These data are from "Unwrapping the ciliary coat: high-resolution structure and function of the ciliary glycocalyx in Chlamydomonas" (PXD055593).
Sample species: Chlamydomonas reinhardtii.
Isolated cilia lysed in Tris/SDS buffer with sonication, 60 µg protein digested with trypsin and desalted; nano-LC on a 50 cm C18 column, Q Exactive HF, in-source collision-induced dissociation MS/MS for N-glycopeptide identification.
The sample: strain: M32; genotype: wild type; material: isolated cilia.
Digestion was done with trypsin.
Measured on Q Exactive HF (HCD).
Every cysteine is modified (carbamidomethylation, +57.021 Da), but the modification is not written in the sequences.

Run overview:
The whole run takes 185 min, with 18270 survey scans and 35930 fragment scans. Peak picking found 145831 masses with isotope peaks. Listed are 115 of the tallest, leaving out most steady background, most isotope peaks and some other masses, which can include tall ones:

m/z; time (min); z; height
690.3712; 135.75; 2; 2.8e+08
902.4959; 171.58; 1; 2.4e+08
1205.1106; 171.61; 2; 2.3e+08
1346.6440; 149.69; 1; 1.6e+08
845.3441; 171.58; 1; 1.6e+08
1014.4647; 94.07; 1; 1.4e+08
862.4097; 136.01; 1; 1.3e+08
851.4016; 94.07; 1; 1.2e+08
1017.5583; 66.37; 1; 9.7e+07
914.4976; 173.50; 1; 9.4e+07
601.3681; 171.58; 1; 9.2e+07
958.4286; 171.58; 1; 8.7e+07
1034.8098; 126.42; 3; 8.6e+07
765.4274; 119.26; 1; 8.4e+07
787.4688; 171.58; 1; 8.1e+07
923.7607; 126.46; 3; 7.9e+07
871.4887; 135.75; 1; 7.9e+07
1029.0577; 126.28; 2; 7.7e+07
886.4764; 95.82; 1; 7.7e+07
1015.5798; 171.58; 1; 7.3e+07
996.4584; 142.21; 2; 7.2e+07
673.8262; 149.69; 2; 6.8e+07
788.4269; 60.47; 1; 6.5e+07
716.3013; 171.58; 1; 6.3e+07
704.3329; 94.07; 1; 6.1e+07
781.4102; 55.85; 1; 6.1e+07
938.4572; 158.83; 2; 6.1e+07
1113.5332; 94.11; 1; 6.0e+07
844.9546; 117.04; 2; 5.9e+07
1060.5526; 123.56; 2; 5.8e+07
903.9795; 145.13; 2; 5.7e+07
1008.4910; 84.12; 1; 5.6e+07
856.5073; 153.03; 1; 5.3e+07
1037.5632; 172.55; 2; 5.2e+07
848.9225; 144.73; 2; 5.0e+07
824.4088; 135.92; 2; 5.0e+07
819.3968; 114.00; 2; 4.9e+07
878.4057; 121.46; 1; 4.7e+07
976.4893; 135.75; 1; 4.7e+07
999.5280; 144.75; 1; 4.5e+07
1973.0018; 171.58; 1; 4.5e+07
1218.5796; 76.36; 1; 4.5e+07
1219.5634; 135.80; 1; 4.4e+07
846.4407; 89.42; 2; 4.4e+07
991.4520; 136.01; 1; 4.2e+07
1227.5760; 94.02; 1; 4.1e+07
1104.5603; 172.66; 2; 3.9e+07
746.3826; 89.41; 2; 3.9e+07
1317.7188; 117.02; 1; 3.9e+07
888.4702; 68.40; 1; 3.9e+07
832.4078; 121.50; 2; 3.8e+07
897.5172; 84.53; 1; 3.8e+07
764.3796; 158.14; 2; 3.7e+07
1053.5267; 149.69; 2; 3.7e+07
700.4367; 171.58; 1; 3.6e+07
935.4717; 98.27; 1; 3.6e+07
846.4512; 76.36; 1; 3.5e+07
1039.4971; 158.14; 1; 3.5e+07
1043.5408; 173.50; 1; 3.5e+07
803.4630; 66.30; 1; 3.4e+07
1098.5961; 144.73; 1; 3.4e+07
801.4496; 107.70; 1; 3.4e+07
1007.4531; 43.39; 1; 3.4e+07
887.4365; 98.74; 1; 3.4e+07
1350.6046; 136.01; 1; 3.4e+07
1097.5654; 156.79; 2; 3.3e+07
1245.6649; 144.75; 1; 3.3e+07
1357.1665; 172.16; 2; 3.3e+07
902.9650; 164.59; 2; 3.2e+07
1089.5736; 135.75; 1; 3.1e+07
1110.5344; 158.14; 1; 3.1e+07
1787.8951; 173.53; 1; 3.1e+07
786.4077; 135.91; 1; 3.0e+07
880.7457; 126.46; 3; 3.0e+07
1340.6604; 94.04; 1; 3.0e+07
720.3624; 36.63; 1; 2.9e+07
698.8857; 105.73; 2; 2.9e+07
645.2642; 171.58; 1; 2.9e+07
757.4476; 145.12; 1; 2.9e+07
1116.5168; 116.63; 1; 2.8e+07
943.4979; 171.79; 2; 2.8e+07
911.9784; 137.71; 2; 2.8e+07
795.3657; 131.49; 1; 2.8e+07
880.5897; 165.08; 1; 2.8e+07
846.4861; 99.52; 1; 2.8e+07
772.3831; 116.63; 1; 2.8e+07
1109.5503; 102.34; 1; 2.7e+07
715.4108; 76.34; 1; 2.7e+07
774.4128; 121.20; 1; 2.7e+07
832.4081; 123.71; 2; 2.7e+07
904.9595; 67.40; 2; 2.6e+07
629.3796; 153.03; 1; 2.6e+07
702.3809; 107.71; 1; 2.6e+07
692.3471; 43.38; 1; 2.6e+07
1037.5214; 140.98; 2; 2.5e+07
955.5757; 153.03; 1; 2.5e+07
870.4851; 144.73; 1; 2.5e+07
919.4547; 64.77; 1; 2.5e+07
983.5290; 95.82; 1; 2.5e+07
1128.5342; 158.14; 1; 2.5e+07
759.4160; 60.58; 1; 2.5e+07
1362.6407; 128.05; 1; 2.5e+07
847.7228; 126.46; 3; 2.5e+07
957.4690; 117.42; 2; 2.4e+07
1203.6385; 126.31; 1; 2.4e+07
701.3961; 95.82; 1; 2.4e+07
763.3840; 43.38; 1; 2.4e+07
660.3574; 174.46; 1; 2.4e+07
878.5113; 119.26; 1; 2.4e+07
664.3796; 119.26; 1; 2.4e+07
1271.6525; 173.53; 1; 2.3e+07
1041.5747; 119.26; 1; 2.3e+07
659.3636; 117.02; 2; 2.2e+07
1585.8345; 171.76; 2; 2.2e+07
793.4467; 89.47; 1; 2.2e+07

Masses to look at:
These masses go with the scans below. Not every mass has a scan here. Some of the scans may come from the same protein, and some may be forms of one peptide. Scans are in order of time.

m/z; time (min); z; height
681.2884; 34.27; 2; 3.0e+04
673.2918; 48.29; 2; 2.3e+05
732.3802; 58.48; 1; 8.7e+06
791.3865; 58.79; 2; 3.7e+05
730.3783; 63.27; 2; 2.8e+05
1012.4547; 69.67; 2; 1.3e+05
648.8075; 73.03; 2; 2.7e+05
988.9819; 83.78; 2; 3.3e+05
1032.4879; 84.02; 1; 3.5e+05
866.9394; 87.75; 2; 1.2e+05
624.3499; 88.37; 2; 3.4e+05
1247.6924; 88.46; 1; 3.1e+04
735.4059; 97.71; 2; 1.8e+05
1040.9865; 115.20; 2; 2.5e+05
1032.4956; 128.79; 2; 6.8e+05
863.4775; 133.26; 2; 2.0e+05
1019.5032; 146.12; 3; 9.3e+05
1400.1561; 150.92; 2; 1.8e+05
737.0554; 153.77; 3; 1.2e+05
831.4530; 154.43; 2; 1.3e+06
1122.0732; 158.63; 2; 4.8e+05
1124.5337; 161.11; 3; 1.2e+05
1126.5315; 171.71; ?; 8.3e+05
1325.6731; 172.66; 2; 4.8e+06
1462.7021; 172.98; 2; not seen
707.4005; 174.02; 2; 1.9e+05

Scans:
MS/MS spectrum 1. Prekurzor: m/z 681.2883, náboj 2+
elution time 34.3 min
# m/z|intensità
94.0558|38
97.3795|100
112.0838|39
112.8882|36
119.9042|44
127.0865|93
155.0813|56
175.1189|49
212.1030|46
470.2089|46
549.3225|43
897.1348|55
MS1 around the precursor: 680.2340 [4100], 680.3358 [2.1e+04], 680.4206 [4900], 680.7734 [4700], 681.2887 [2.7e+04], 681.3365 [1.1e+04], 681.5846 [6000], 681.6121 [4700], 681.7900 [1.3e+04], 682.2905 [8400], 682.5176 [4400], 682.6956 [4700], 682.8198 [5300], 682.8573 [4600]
Sequence: GPGGGGGGGGGM(+15.99)SGPMR, 45%; else GPGGGGGGGGGMSGPM(+15.99)R, 15%
Annotated peaks for the first candidate:
m/z 127.0865: a(2)+
m/z 155.0813: b(2)+
m/z 175.1189: y(1)+
m/z 212.1030: b(3)+

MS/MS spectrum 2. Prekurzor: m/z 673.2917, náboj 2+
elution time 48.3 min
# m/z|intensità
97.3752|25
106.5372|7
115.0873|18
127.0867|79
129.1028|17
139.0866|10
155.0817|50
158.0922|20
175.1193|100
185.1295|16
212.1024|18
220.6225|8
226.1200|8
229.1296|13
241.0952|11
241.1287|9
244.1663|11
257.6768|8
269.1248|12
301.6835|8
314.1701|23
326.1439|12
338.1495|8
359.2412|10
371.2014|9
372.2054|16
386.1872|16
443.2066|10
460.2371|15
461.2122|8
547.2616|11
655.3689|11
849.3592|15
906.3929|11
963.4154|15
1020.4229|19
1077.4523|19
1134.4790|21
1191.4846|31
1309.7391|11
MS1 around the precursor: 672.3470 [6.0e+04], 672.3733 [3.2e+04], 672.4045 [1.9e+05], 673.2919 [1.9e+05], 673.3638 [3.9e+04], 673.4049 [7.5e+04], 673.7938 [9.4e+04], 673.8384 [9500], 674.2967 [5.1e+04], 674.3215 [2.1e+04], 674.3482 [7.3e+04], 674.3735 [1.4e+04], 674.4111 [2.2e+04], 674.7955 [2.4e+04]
Sequence: GPGGGGGGGGGMSGPMR, 99%
Annotated peaks:
m/z 127.0867: a(2)+
m/z 155.0817: b(2)+
m/z 158.0922: y(1)-NH3+
m/z 175.1193: y(1)+
m/z 212.1024: b(3)+
m/z 241.1287: a(4)+
m/z 269.1248: b(4)+
m/z 326.1439: b(5)+
m/z 386.1872: y(3)-NH3+
m/z 443.2066: y(4)-NH3+
m/z 460.2371: y(4)+
m/z 547.2616: y(5)+
m/z 849.3592: y(9)+
m/z 906.3929: y(10)+
m/z 963.4154: y(11)+
m/z 1020.4229: y(12)+
m/z 1077.4523: y(13)+
m/z 1134.4790: y(14)+
m/z 1191.4846: y(15)+

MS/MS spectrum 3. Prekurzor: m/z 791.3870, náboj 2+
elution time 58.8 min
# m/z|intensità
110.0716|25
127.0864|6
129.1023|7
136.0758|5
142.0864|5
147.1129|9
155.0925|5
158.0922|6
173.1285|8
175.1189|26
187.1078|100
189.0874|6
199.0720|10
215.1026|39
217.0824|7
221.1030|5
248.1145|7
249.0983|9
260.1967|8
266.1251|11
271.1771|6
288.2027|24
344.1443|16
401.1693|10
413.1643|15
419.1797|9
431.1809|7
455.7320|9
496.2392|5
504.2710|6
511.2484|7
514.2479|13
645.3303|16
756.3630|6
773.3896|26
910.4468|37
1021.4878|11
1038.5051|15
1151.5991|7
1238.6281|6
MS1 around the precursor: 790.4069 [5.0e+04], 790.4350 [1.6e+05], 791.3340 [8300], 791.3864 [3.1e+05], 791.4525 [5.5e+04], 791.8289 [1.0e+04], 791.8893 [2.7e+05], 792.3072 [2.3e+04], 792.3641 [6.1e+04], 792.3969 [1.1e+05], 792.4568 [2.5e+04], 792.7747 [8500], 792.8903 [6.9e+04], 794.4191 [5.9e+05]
Sequence: DVESLQHQNNELR, 99%
Annotated peaks:
m/z 110.0716: H immonium
m/z 158.0922: y(1)-NH3+
m/z 175.1189: y(1)+
m/z 187.1078: a(2)+
m/z 189.0874: ES-CO internal
m/z 199.0720: ES-H2O internal
m/z 215.1026: b(2)+
m/z 217.0824: ES internal
m/z 266.1251: QH internal
m/z 271.1771: y(2)-NH3+
m/z 288.2027: y(2)+
m/z 344.1443: b(3)+
m/z 413.1643: b(4)-H2O+
m/z 431.1809: b(4)+
m/z 455.7320: y(7)++
m/z 511.2484: y(8)-NH3++
m/z 645.3303: y(5)+
m/z 756.3630: y(6)-NH3+
m/z 773.3896: y(6)+
m/z 910.4468: y(7)+
m/z 1021.4878: y(8)-NH3+
m/z 1038.5051: y(8)+
m/z 1151.5991: y(9)+
m/z 1238.6281: y(10)+

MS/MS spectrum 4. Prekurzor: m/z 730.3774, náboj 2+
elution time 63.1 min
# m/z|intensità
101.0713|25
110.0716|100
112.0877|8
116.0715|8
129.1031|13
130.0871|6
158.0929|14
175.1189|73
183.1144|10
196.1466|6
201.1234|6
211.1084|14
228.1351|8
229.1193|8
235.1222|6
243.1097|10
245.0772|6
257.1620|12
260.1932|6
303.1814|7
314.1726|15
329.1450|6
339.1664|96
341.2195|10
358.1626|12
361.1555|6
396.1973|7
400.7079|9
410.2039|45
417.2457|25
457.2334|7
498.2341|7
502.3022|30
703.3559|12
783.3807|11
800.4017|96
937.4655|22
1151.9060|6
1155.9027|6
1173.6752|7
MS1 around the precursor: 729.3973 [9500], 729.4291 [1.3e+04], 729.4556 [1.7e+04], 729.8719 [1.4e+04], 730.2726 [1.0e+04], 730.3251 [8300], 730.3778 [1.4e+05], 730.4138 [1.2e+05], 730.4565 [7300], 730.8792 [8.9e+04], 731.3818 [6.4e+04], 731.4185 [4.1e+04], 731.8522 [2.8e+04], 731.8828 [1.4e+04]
Sequence: (-17.03)-QVQALHPGSQQQR, 99%
Annotated peaks:
m/z 101.0713: Q immonium
m/z 110.0716: H immonium
m/z 112.0877: R-NH3 immonium
m/z 158.0929: y(1)-NH3+
m/z 175.1189: y(1)+
m/z 183.1144: a(2)+
m/z 211.1084: b(2)+
m/z 228.1351: VQ internal
m/z 303.1814: y(2)+
m/z 339.1664: b(3)+
m/z 400.7079: y(7)++
m/z 410.2039: b(4)+
m/z 498.2341: PGSQQ internal
m/z 703.3559: y(6)+
m/z 783.3807: y(7)-NH3+
m/z 800.4017: y(7)+
m/z 937.4655: y(8)+

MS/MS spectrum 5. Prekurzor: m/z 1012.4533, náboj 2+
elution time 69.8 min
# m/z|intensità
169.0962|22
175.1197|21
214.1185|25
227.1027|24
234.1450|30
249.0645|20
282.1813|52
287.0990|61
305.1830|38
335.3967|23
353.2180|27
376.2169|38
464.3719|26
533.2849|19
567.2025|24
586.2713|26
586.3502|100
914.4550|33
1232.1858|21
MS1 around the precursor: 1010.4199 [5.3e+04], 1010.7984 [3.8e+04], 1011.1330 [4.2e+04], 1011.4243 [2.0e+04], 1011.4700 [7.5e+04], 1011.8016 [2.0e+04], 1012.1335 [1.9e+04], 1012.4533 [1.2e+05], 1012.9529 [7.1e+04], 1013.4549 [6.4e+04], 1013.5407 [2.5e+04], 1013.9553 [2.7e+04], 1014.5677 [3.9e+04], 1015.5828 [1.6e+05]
Sequence: GDNVTACSGSGTSEDPLAASK, 90%
Annotated peaks:
m/z 214.1185: NV internal
m/z 234.1450: y(2)+
m/z 282.1813: PLA internal
m/z 287.0990: b(3)+
m/z 305.1830: y(3)+
m/z 353.2180: PLAA internal
m/z 376.2169: y(4)+
m/z 586.3502: y(6)+

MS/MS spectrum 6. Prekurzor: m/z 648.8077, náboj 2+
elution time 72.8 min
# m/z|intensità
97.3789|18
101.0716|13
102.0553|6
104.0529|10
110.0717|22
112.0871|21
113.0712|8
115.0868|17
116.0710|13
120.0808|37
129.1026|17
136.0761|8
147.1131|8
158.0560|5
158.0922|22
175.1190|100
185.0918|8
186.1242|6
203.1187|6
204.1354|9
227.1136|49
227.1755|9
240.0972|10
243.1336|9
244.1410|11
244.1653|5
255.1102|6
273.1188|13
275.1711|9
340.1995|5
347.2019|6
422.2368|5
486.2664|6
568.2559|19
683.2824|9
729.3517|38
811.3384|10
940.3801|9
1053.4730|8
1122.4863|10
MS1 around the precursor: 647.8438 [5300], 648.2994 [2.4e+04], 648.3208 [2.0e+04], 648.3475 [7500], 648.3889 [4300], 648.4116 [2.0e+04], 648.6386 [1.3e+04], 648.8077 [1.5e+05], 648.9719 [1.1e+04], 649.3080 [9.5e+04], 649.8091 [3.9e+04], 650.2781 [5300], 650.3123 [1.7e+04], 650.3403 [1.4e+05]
Sequence: SRLEQDFMDR, 99%
Annotated peaks:
m/z 101.0716: Q immonium
m/z 102.0553: E immonium
m/z 104.0529: M immonium
m/z 112.0871: R-NH3 immonium
m/z 120.0808: F immonium
m/z 158.0922: y(1)-NH3+
m/z 175.1190: y(1)+
m/z 227.1136: b(2)-NH3+
m/z 243.1336: LE internal
m/z 244.1410: b(2)+
m/z 273.1188: y(2)-NH3+
m/z 340.1995: b(3)-NH3+
m/z 486.2664: b(4)+
m/z 568.2559: y(4)+
m/z 683.2824: y(5)+
m/z 729.3517: b(6)+
m/z 811.3384: y(6)+
m/z 940.3801: y(7)+
m/z 1053.4730: y(8)+
m/z 1122.4863: b(9)+

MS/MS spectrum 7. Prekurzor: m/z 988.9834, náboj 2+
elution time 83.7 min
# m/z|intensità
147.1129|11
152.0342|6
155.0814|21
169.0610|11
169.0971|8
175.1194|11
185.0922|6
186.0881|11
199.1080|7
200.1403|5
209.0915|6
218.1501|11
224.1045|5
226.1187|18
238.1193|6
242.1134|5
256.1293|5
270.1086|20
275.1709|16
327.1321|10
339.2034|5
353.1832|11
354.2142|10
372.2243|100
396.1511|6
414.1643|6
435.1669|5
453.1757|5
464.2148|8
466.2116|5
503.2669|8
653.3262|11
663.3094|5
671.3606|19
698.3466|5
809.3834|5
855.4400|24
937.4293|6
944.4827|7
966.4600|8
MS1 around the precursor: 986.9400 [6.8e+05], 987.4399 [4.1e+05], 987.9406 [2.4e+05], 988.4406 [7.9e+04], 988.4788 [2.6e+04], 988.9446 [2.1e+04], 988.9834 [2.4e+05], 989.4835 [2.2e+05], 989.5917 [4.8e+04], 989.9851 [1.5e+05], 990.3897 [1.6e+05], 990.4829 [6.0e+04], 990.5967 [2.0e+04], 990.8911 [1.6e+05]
Sequence: GQPGDGSGPLQQPSPAMPGAK, 90%
Annotated peaks:
m/z 147.1129: y(1)+
m/z 155.0814: PG internal
m/z 169.0610: b(2)-NH3+
m/z 169.0971: PA internal
m/z 185.0922: PS internal
m/z 186.0881: b(2)+
m/z 200.1403: y(2)-H2O+
m/z 218.1501: y(2)+
m/z 224.1045: SGP-H2O internal
m/z 226.1187: QP internal
m/z 238.1193: SPA-H2O internal
m/z 242.1134: SGP internal
m/z 256.1293: SPA internal
m/z 270.1086: PGD internal
m/z 275.1709: y(3)+
m/z 327.1321: PGDG internal
m/z 339.2034: PLQ internal
m/z 353.1832: PSPA internal
m/z 354.2142: y(4)-H2O+
m/z 372.2243: y(4)+
m/z 414.1643: PGDGS internal
m/z 503.2669: y(5)+
m/z 671.3606: y(7)+
m/z 855.4400: y(9)+

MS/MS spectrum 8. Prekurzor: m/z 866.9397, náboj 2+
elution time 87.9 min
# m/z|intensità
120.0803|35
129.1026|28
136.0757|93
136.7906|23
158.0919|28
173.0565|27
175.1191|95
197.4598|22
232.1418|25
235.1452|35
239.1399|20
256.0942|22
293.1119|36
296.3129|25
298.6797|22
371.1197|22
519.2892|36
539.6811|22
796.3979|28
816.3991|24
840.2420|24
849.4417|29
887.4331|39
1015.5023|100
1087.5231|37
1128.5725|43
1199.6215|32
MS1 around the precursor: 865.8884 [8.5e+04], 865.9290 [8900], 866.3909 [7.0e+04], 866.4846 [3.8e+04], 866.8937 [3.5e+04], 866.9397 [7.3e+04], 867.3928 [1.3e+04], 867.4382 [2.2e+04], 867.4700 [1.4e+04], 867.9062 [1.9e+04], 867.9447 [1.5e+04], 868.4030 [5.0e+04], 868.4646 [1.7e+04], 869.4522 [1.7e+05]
Sequence: VYEAAALGAAAAQGGGEAR, 90%
Annotated peaks:
m/z 136.0757: Y immonium
m/z 158.0919: y(1)-NH3+
m/z 175.1191: y(1)+
m/z 235.1452: a(2)+
m/z 293.1119: YE internal
m/z 816.3991: y(9)+
m/z 887.4331: y(10)+
m/z 1015.5023: y(12)+
m/z 1128.5725: y(13)+
m/z 1199.6215: y(14)+

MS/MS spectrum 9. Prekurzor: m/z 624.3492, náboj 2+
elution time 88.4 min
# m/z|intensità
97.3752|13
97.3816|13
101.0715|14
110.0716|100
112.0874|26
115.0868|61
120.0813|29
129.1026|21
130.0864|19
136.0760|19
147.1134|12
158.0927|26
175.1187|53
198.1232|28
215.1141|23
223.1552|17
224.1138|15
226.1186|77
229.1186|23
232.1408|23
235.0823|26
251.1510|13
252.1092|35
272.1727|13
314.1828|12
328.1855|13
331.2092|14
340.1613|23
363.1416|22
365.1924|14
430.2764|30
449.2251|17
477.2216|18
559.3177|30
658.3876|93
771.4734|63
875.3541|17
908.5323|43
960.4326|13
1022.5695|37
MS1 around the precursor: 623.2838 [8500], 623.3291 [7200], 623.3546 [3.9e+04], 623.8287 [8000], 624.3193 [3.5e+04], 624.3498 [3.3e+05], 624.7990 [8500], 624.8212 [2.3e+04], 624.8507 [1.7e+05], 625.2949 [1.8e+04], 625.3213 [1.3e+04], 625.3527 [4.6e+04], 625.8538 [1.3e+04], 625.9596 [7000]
Sequence: PQNHLVEVVGR, 99%
Annotated peaks:
m/z 101.0715: Q immonium
m/z 110.0716: H immonium
m/z 112.0874: R-NH3 immonium
m/z 158.0927: y(1)-NH3+
m/z 175.1187: y(1)+
m/z 198.1232: a(2)+
m/z 215.1141: y(2)-NH3+
m/z 223.1552: HL-CO internal
m/z 224.1138: NH-CO internal
m/z 226.1186: b(2)+
m/z 229.1186: VE internal
m/z 232.1408: y(2)+
m/z 251.1510: HL internal
m/z 252.1092: NH internal
m/z 314.1828: y(3)-NH3+
m/z 328.1855: VEV internal
m/z 331.2092: y(3)+
m/z 340.1613: b(3)+
m/z 365.1924: NHL internal
m/z 430.2764: y(4)+
m/z 449.2251: a(4)+
m/z 477.2216: b(4)+
m/z 559.3177: y(5)+
m/z 658.3876: y(6)+
m/z 771.4734: y(7)+
m/z 908.5323: y(8)+
m/z 1022.5695: y(9)+

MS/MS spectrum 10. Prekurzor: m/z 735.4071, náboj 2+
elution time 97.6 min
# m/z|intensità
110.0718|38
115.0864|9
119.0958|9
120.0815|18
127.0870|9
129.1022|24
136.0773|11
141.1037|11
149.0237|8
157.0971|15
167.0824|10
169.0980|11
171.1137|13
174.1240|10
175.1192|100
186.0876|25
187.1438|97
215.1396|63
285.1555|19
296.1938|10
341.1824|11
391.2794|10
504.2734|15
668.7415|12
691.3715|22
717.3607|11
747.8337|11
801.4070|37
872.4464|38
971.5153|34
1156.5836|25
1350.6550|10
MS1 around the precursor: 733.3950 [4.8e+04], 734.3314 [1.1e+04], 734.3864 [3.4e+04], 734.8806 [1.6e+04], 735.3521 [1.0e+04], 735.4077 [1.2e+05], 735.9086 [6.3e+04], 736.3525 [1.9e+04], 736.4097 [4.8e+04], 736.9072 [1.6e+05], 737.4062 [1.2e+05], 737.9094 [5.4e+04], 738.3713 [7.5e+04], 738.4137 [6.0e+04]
Sequence: TLVGQVAPAESLER, 99%
Annotated peaks:
m/z 129.1022: VG-CO internal
m/z 141.1037: AP-CO internal
m/z 157.0971: VG internal
m/z 169.0980: AP internal
m/z 171.1137: VA internal
m/z 175.1192: y(1)+
m/z 186.0876: GQ internal
m/z 187.1438: a(2)+
m/z 215.1396: b(2)+
m/z 285.1555: VGQ internal
m/z 296.1938: b(3)-H2O+
m/z 504.2734: y(4)+
m/z 801.4070: y(7)+
m/z 872.4464: y(8)+
m/z 971.5153: y(9)+
m/z 1156.5836: y(11)+

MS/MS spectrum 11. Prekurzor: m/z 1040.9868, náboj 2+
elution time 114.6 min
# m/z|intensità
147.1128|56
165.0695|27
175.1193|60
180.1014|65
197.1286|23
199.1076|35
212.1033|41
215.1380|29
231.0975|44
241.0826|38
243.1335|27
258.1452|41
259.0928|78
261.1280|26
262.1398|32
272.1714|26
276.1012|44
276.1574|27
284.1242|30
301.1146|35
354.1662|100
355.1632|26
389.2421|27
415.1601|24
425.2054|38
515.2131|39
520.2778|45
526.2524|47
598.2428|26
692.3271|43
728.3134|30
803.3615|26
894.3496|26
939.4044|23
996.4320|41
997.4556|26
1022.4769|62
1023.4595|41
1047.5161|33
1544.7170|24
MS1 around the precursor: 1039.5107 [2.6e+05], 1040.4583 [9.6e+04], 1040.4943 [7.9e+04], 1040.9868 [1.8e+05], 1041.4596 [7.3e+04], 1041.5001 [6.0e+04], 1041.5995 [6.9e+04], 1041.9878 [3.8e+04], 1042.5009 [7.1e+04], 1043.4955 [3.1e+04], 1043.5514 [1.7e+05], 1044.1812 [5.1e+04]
Sequence: EELM(+15.99)QGDTILNQGDMLEK at M+1, 90%
Annotated peaks:
m/z 147.1128: y(1)+
m/z 231.0975: a(2)+
m/z 241.0826: b(2)-H2O+
m/z 258.1452: y(2)-H2O+
m/z 259.0928: b(2)+
m/z 276.1574: y(2)+
m/z 301.1146: QGD internal
m/z 354.1662: b(3)-H2O+
m/z 389.2421: y(3)+
m/z 415.1601: NQGD internal
m/z 520.2778: y(4)+
m/z 692.3271: y(6)+
m/z 803.3615: y(7)-NH3+
m/z 1047.5161: y(9)+
m/z 1544.7170: y(14)-NH3+

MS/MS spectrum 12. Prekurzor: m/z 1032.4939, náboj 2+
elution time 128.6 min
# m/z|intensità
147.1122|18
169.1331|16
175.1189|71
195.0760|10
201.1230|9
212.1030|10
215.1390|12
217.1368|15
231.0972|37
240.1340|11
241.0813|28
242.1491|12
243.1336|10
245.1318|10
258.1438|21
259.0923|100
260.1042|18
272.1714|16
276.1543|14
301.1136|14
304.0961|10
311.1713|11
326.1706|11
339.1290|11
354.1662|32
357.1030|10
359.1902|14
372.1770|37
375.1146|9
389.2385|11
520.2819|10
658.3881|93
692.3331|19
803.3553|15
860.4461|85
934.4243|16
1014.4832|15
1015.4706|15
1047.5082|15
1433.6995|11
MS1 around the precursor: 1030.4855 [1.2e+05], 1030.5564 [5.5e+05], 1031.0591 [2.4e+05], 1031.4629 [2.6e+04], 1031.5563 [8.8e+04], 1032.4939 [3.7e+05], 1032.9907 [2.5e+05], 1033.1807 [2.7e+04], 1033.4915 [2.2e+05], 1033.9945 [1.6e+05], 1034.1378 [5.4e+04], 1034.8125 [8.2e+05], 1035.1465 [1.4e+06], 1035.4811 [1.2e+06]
Sequence: EELMQGDTILNQGDMLEK, 99%
Annotated peaks:
m/z 147.1122: y(1)+
m/z 215.1390: TI internal
m/z 217.1368: LM-CO internal
m/z 231.0972: a(2)+
m/z 241.0813: b(2)-H2O+
m/z 243.1336: EL internal
m/z 245.1318: LM internal
m/z 258.1438: y(2)-H2O+
m/z 259.0923: b(2)+
m/z 260.1042: MQ internal
m/z 276.1543: y(2)+
m/z 301.1136: QGD internal
m/z 304.0961: GDM internal
m/z 354.1662: b(3)-H2O+
m/z 372.1770: b(3)+
m/z 389.2385: y(3)+
m/z 520.2819: y(4)+
m/z 692.3331: y(6)+
m/z 803.3553: y(7)-NH3+
m/z 934.4243: y(8)+
m/z 1047.5082: y(9)+
m/z 1433.6995: y(13)+

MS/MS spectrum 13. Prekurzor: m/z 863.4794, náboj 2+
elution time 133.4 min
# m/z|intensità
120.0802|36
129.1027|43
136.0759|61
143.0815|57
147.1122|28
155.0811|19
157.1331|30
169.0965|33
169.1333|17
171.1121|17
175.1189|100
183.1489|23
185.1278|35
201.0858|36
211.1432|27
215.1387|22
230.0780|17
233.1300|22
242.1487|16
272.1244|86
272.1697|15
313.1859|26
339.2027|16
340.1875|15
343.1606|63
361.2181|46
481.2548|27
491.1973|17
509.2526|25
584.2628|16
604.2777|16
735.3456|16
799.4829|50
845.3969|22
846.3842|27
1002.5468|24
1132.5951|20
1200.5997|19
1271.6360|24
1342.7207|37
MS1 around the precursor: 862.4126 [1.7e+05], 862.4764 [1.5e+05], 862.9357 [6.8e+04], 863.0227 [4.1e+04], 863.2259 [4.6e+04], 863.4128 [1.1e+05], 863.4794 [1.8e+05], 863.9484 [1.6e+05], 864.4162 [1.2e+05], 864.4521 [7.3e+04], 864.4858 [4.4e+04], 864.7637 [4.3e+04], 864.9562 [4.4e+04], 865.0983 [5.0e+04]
Sequence: ALQAPIQEATSGLASIR, 45%
Annotated peaks:
m/z 157.1331: a(2)+
m/z 175.1189: y(1)+
m/z 185.1278: b(2)+
m/z 313.1859: b(3)+
m/z 1132.5951: y(11)+
m/z 1342.7207: y(13)+

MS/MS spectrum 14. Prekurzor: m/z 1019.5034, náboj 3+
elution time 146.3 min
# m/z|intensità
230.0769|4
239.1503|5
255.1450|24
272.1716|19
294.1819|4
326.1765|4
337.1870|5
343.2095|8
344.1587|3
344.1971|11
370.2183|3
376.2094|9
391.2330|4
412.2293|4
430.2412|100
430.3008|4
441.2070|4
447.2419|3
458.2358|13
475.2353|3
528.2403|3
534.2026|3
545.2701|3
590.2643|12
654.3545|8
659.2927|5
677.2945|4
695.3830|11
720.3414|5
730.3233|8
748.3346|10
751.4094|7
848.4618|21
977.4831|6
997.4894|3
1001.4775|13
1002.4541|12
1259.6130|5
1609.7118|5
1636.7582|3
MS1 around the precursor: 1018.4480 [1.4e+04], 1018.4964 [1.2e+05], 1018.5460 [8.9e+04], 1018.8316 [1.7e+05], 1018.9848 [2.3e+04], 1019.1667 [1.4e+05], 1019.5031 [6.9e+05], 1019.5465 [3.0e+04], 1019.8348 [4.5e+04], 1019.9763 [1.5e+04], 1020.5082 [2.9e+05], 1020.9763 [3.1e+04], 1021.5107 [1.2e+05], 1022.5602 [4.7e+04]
Sequence: VRNPLDTSNFDNFDNVDLEPPPVPADR at M+3, 80%
Annotated peaks:
m/z 239.1503: b(2)-NH3+
m/z 294.1819: PPV internal
m/z 344.1587: y(3)-NH3+
m/z 370.2183: b(3)+
m/z 376.2094: y(7)++
m/z 391.2330: PPPV internal
m/z 441.2070: y(4)-NH3+
m/z 458.2358: y(4)+
m/z 654.3545: y(6)+
m/z 695.3830: b(6)+
m/z 751.4094: y(7)+
m/z 848.4618: y(8)+
m/z 997.4894: b(9)+
m/z 1259.6130: b(11)+

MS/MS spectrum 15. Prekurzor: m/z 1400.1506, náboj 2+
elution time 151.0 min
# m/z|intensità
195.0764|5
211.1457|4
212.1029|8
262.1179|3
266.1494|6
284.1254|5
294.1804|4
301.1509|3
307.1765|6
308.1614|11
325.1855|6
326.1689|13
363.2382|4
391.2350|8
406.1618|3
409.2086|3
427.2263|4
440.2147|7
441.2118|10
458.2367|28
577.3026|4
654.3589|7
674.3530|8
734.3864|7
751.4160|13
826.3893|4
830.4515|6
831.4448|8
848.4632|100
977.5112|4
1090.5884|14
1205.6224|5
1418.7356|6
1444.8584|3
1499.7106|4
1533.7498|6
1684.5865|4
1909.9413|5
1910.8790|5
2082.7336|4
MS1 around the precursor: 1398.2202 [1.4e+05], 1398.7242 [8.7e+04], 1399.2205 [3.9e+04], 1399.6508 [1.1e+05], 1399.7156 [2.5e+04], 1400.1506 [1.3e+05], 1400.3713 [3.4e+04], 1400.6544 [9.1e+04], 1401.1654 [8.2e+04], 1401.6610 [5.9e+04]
Sequence: NPLDTSNFDN(+0.98)FDNVDLEPPPVPADR, 75%; else NPLDTSNFDNFDNVDLEPPPVPADR at M+1, 5%; else NPLDTSN(+0.98)FDNFDNVDLEPPPVPADR, 5%
Annotated peaks for the first candidate:
m/z 195.0764: b(2)-NH3+
m/z 211.1457: PL internal
m/z 212.1029: b(2)+
m/z 262.1179: NF internal
m/z 284.1254: PAD internal
m/z 294.1804: PPV internal
m/z 307.1765: b(3)-H2O+
m/z 308.1614: b(3)-NH3+
m/z 325.1855: b(3)+
m/z 326.1689: PLD internal
m/z 391.2350: PPPV internal
m/z 440.2147: b(4)+
m/z 441.2118: y(4)-NH3+
m/z 458.2367: y(4)+
m/z 577.3026: PPVPAD internal
m/z 654.3589: y(6)+
m/z 734.3864: y(7)-NH3+
m/z 751.4160: y(7)+
m/z 830.4515: y(8)-H2O+
m/z 831.4448: y(8)-NH3+
m/z 848.4632: y(8)+
m/z 977.5112: y(9)+
m/z 1090.5884: y(10)+
m/z 1205.6224: y(11)+
m/z 1418.7356: y(13)+
m/z 1533.7498: y(14)+
m/z 1910.8790: y(17)+

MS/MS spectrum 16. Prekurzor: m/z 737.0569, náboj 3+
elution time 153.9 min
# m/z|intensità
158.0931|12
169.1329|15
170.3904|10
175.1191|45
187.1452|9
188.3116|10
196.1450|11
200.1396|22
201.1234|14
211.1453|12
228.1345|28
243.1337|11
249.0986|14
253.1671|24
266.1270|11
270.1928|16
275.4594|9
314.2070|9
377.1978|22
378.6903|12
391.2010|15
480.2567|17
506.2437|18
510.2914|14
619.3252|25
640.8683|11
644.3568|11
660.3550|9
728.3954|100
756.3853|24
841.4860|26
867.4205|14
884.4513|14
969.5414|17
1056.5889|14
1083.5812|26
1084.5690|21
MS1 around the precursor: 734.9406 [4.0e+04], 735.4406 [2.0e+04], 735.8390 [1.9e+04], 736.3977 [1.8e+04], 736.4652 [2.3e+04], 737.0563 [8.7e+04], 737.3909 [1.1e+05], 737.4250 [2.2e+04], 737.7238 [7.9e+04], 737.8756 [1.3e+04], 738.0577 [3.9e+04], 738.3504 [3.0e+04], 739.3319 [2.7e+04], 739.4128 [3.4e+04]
Sequence: IRLETDIQNLEQHLEAMR, 99%
Annotated peaks:
m/z 158.0931: y(1)-NH3+
m/z 175.1191: y(1)+
m/z 200.1396: NL-CO internal
m/z 228.1345: NL internal
m/z 243.1337: LE internal
m/z 253.1671: b(2)-NH3+
m/z 266.1270: QH internal
m/z 270.1928: b(2)+
m/z 377.1978: y(3)+
m/z 378.6903: y(6)++
m/z 506.2437: y(4)+
m/z 619.3252: y(5)+
m/z 728.3954: b(6)+
m/z 756.3853: y(6)+
m/z 841.4860: b(7)+
m/z 867.4205: y(7)-NH3+
m/z 884.4513: y(7)+
m/z 969.5414: b(8)+
m/z 1083.5812: b(9)+

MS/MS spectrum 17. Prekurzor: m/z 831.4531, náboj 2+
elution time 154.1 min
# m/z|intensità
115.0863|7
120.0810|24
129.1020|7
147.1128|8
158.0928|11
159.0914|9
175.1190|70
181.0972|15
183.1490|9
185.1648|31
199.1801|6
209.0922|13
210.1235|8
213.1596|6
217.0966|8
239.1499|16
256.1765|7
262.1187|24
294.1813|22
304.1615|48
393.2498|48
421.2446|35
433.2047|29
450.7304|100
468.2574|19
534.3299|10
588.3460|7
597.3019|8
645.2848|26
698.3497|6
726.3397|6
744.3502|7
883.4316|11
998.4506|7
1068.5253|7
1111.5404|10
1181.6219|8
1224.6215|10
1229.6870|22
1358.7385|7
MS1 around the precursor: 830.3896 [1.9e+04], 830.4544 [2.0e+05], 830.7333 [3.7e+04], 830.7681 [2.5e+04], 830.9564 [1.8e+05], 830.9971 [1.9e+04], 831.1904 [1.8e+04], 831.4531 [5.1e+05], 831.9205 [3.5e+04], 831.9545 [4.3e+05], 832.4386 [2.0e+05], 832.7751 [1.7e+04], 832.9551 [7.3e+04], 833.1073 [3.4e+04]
Sequence: (-17.03)-QPLVLLDVRPDEER, 98%
Annotated peaks:
m/z 158.0928: y(1)-NH3+
m/z 175.1190: y(1)+
m/z 181.0972: a(2)+
m/z 185.1648: LV-CO internal
m/z 209.0922: b(2)+
m/z 213.1596: LV internal
m/z 256.1765: VR internal
m/z 294.1813: a(3)+
m/z 304.1615: y(2)+
m/z 393.2498: a(4)+
m/z 421.2446: b(4)+
m/z 433.2047: y(3)+
m/z 450.7304: y(7)++
m/z 468.2574: DVRP internal
m/z 534.3299: b(5)+
m/z 645.2848: y(5)+
m/z 883.4316: y(7)-NH3+
m/z 998.4506: y(8)-NH3+
m/z 1111.5404: y(9)-NH3+
m/z 1224.6215: y(10)-NH3+
m/z 1229.6870: b(11)+
m/z 1358.7385: b(12)+

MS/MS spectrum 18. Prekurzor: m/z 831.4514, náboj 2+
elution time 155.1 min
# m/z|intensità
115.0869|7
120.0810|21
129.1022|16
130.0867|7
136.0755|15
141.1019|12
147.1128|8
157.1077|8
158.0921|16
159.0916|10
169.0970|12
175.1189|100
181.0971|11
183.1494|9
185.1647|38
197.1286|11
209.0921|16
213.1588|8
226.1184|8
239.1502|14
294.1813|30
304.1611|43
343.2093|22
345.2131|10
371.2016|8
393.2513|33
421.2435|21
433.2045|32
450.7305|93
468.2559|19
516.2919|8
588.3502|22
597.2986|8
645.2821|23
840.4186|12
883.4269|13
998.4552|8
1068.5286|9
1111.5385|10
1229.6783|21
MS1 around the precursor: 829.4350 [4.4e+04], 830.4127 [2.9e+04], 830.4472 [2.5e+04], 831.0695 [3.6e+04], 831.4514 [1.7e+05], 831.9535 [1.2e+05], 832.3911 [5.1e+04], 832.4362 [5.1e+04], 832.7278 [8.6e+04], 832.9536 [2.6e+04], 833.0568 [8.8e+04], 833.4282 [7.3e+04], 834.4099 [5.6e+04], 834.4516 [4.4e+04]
The same precursor as scan 17. Shared peaks include that scan's b(2)+, b(4)+, b(11)+, y(1)+, y(2)+, y(3)+, y(5)+ and y(7)++.
Sequence: (-17.03)-QPLVLLDVRPDEER, 99%
Annotated peaks:
m/z 157.1077: y(1)-H2O+
m/z 158.0921: y(1)-NH3+
m/z 175.1189: y(1)+
m/z 181.0971: a(2)+
m/z 185.1647: LV-CO internal
m/z 209.0921: b(2)+
m/z 213.1588: LV internal
m/z 294.1813: a(3)+
m/z 304.1611: y(2)+
m/z 371.2016: DVR internal
m/z 393.2513: a(4)+
m/z 421.2435: b(4)+
m/z 433.2045: y(3)+
m/z 450.7305: y(7)++
m/z 468.2559: DVRP internal
m/z 645.2821: y(5)+
m/z 883.4269: y(7)-NH3+
m/z 998.4552: y(8)-NH3+
m/z 1111.5385: y(9)-NH3+
m/z 1229.6783: b(11)+

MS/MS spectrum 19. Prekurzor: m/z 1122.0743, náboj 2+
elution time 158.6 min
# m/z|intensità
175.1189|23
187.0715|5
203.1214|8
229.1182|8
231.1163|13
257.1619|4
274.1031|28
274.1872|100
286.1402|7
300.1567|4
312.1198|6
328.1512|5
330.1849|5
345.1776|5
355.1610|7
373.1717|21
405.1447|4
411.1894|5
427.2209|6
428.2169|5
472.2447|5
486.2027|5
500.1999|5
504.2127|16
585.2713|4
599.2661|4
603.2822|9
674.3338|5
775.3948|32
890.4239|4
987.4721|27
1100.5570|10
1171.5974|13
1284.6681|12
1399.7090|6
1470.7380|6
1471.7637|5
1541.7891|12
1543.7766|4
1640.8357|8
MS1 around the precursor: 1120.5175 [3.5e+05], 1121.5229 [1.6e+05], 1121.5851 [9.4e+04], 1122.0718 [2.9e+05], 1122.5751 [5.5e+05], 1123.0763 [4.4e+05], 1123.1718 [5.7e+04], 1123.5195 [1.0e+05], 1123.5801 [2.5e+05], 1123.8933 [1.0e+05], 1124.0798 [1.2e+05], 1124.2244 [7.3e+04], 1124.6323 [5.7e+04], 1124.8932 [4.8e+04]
Sequence: SGEVMVVAADLALPDTGEVDVR, 99%
Annotated peaks:
m/z 175.1189: y(1)+
m/z 187.0715: GE internal
m/z 203.1214: VM-CO internal
m/z 229.1182: EV internal
m/z 231.1163: VM internal
m/z 257.1619: y(2)-NH3+
m/z 274.1031: b(3)+
m/z 274.1872: y(2)+
m/z 286.1402: GEV internal
m/z 300.1567: ADL internal
m/z 330.1849: VMV internal
m/z 345.1776: a(4)+
m/z 355.1610: b(4)-H2O+
m/z 373.1717: b(4)+
m/z 427.2209: LPDT internal
m/z 486.2027: b(5)-H2O+
m/z 500.1999: PDTGE internal
m/z 504.2127: b(5)+
m/z 585.2713: b(6)-H2O+
m/z 599.2661: PDTGEV internal
m/z 603.2822: b(6)+
m/z 775.3948: y(7)+
m/z 890.4239: y(8)+
m/z 987.4721: y(9)+
m/z 1100.5570: y(10)+
m/z 1171.5974: y(11)+
m/z 1284.6681: y(12)+
m/z 1399.7090: y(13)+
m/z 1470.7380: y(14)+
m/z 1541.7891: y(15)+
m/z 1640.8357: y(16)+

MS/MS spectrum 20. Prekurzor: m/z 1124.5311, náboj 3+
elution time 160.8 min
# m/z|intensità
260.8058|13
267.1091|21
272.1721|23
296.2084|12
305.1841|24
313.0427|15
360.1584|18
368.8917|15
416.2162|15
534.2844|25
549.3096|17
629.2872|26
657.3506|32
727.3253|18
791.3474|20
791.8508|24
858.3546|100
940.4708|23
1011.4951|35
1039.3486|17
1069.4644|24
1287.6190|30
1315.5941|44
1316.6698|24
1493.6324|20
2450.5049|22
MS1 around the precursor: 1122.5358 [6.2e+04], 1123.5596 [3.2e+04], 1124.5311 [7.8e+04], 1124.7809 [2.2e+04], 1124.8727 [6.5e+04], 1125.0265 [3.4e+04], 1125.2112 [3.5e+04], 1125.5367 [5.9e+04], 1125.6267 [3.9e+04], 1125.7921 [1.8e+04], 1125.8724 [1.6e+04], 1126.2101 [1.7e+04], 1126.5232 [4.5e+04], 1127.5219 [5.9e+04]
Sequence: NDERVEDPNFVHEIAGFSYFGETAITQTGK, 60%
Annotated peaks:
m/z 305.1841: y(3)+
m/z 416.2162: y(4)-NH3+
m/z 534.2844: y(5)+
m/z 791.3474: b(13)++
m/z 791.8508: b(13)++ isotope
m/z 858.3546: b(7)+
m/z 1069.4644: b(9)+
m/z 1315.5941: b(11)+

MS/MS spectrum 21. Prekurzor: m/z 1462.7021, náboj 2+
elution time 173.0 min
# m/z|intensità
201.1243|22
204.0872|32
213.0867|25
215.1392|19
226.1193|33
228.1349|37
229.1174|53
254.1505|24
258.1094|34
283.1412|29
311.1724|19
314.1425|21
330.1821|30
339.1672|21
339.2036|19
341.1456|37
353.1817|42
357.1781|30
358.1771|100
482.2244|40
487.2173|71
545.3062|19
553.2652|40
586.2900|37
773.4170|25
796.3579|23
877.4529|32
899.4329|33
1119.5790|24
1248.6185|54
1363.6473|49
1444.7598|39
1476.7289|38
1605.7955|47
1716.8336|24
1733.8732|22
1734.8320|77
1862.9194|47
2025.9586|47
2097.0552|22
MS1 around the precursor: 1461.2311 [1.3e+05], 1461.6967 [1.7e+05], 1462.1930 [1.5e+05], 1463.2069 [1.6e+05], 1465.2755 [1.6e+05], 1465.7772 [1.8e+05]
Sequence: (-17.03)-QFVEVQNAYKEELDEIENAFLQER, 99%
Annotated peaks:
m/z 201.1243: VE-CO internal
m/z 228.1349: VQ internal
m/z 229.1174: VE internal
m/z 258.1094: QE internal
m/z 330.1821: a(3)+
m/z 339.1672: EVQ-H2O internal
m/z 341.1456: b(3)-NH3+
m/z 357.1781: EVQ internal
m/z 358.1771: b(3)+
m/z 487.2173: b(4)+
m/z 545.3062: y(4)+
m/z 586.2900: b(5)+
m/z 877.4529: y(7)+
m/z 899.4329: b(8)+
m/z 1119.5790: y(9)+
m/z 1248.6185: y(10)+
m/z 1363.6473: y(11)+
m/z 1476.7289: y(12)+
m/z 1605.7955: y(13)+
m/z 1716.8336: y(14)-H2O+
m/z 1734.8320: y(14)+
m/z 1862.9194: y(15)+
m/z 2025.9586: y(16)+
m/z 2097.0552: y(17)+

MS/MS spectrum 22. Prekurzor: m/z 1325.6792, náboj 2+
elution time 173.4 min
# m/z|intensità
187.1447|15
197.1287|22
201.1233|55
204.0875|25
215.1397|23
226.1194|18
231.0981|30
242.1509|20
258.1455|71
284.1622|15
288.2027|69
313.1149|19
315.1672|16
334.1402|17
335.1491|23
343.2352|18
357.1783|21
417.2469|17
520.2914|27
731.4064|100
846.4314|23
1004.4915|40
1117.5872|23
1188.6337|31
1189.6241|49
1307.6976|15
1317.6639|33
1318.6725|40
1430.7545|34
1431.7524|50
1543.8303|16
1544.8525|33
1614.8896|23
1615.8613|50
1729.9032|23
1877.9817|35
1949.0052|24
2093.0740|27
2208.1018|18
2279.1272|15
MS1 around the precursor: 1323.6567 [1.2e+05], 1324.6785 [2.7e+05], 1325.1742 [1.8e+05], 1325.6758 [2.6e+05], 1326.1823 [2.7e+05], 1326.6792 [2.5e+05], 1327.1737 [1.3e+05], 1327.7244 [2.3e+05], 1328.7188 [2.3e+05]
Sequence: SLGIADGSAFDALLEALSADSNIELR at M+2, 99%
Annotated peaks:
m/z 201.1233: b(2)+
m/z 242.1509: GIA internal
m/z 258.1455: b(3)+
m/z 288.2027: y(2)+
m/z 315.1672: SNI internal
m/z 334.1402: AFD internal
m/z 357.1783: NIE internal
m/z 417.2469: y(3)+
m/z 731.4064: y(6)+
m/z 846.4314: y(7)+
m/z 1004.4915: y(9)+
m/z 1117.5872: y(10)+
m/z 1188.6337: y(11)+
m/z 1317.6639: y(12)+
m/z 1318.6725: y(12)+ isotope
m/z 1430.7545: y(13)+
m/z 1431.7524: y(13)+ isotope
m/z 1543.8303: y(14)+
m/z 1614.8896: y(15)+
m/z 1729.9032: y(16)+

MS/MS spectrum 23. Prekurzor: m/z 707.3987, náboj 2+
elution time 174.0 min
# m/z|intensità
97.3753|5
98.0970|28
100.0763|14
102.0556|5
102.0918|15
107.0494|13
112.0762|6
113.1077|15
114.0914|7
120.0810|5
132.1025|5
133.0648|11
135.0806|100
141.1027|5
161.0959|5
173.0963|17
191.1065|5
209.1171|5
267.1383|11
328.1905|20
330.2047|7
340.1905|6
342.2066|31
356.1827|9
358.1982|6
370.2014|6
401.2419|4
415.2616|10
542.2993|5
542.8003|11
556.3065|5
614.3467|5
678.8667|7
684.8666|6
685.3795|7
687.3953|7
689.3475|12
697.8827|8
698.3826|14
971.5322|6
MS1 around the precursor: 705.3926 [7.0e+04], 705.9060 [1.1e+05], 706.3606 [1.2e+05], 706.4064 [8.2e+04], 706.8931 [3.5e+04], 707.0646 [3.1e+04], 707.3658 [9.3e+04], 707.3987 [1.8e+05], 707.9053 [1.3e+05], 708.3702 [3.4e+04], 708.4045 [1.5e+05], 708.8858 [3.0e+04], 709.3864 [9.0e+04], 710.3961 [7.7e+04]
Sequence: LIDVNGNGQIELK at M+1, 35%
Annotated peaks:
m/z 102.0556: E immonium
m/z 342.2066: b(3)+
m/z 687.3953: y(6)+
m/z 697.8827: precursor-H2O++
m/z 698.3826: precursor-NH3++

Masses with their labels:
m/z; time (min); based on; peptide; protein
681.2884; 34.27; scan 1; GPGGGGGGGGGM(+15.99)SGPMR (only a guess); DRC1, if the peptide is right
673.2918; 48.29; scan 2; GPGGGGGGGGGMSGPMR; DRC1
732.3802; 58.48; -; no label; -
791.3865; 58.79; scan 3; DVESLQHQNNELR; DRC1
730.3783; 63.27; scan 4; (-17.03)-QVQALHPGSQQQR; Uncharacterized protein (A0A2K3CQ70)
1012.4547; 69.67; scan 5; GDNVTACSGSGTSEDPLAASK; NACHT domain-containing protein (A0A2K3CQG1)
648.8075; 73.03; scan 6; SRLEQDFMDR; DRC1
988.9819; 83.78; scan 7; GQPGDGSGPLQQPSPAMPGAK; CPKG1
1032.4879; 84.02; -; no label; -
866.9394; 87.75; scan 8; VYEAAALGAAAAQGGGEAR; NACHT domain-containing protein (A0A2K3CQG1)
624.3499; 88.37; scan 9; PQNHLVEVVGR; CPKG1
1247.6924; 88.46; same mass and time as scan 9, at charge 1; PQNHLVEVVGR; CPKG1
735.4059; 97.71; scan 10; TLVGQVAPAESLER; Uncharacterized protein (A0A2K3CQ70)
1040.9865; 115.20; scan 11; EELM(+15.99)QGDTILNQGDMLEK at M+1; CPKG1
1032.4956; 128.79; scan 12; EELMQGDTILNQGDMLEK; CPKG1
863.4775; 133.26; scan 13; ALQAPIQEATSGLASIR (only a guess); EF-hand domain-containing protein (A0A2K3CQ62), if the peptide is right
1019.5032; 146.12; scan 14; VRNPLDTSNFDNFDNVDLEPPPVPADR at M+3 (uncertain); CPKG1, if the peptide is right
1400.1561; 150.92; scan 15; NPLDTSNFDN(+0.98)FDNVDLEPPPVPADR (uncertain); CPKG1
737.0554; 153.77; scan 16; IRLETDIQNLEQHLEAMR; DRC1
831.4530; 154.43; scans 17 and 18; (-17.03)-QPLVLLDVRPDEER; Uncharacterized protein (A0A2K3CQ70)
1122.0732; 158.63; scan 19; SGEVMVVAADLALPDTGEVDVR; CPKG1
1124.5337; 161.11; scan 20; NDERVEDPNFVHEIAGFSYFGETAITQTGK (uncertain); CPKG1, if the peptide is right
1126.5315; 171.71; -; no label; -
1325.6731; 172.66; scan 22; SLGIADGSAFDALLEALSADSNIELR at M+2; DRC1
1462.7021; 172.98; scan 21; (-17.03)-QFVEVQNAYKEELDEIENAFLQER; DRC1
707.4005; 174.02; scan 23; LIDVNGNGQIELK at M+1 (only a guess); Uncharacterized protein (A0A2K3CQ70), if the peptide is right

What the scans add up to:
- Scans 2, 3, 6, 16, 21 and 22: 6 peptides of Dynein regulatory complex protein 1 (DRC1, P0DL09). These scans cover residues 186-209, 228-237, 265-282, 519-544, 593-609 and 663-675 of its 698 residues. Scan 1 may belong here too.
- Scans 4, 10, 17 and 18: 3 peptides of Uncharacterized protein (CHLRE_17g718750v5, A0A2K3CQ70). These scans cover residues 127-140, 532-545 and 651-663 of its 673 residues. Scan 23 may belong here too.
- Scans 5 and 8: 2 peptides of NACHT domain-containing protein (CHLRE_17g723450v5, A0A2K3CQG1). These scans cover residues 101-121 and 1707-1725 of its 1807 residues.
- Scans 7, 9, 11, 12, 15 and 19: 5 peptides of cGMP-dependent protein kinase (CPKG1, Q695H0). These scans cover residues 65-85, 171-181, 447-464, 597-618 and 985-1009 of its 1027 residues. Scans 14 and 20 may belong here too.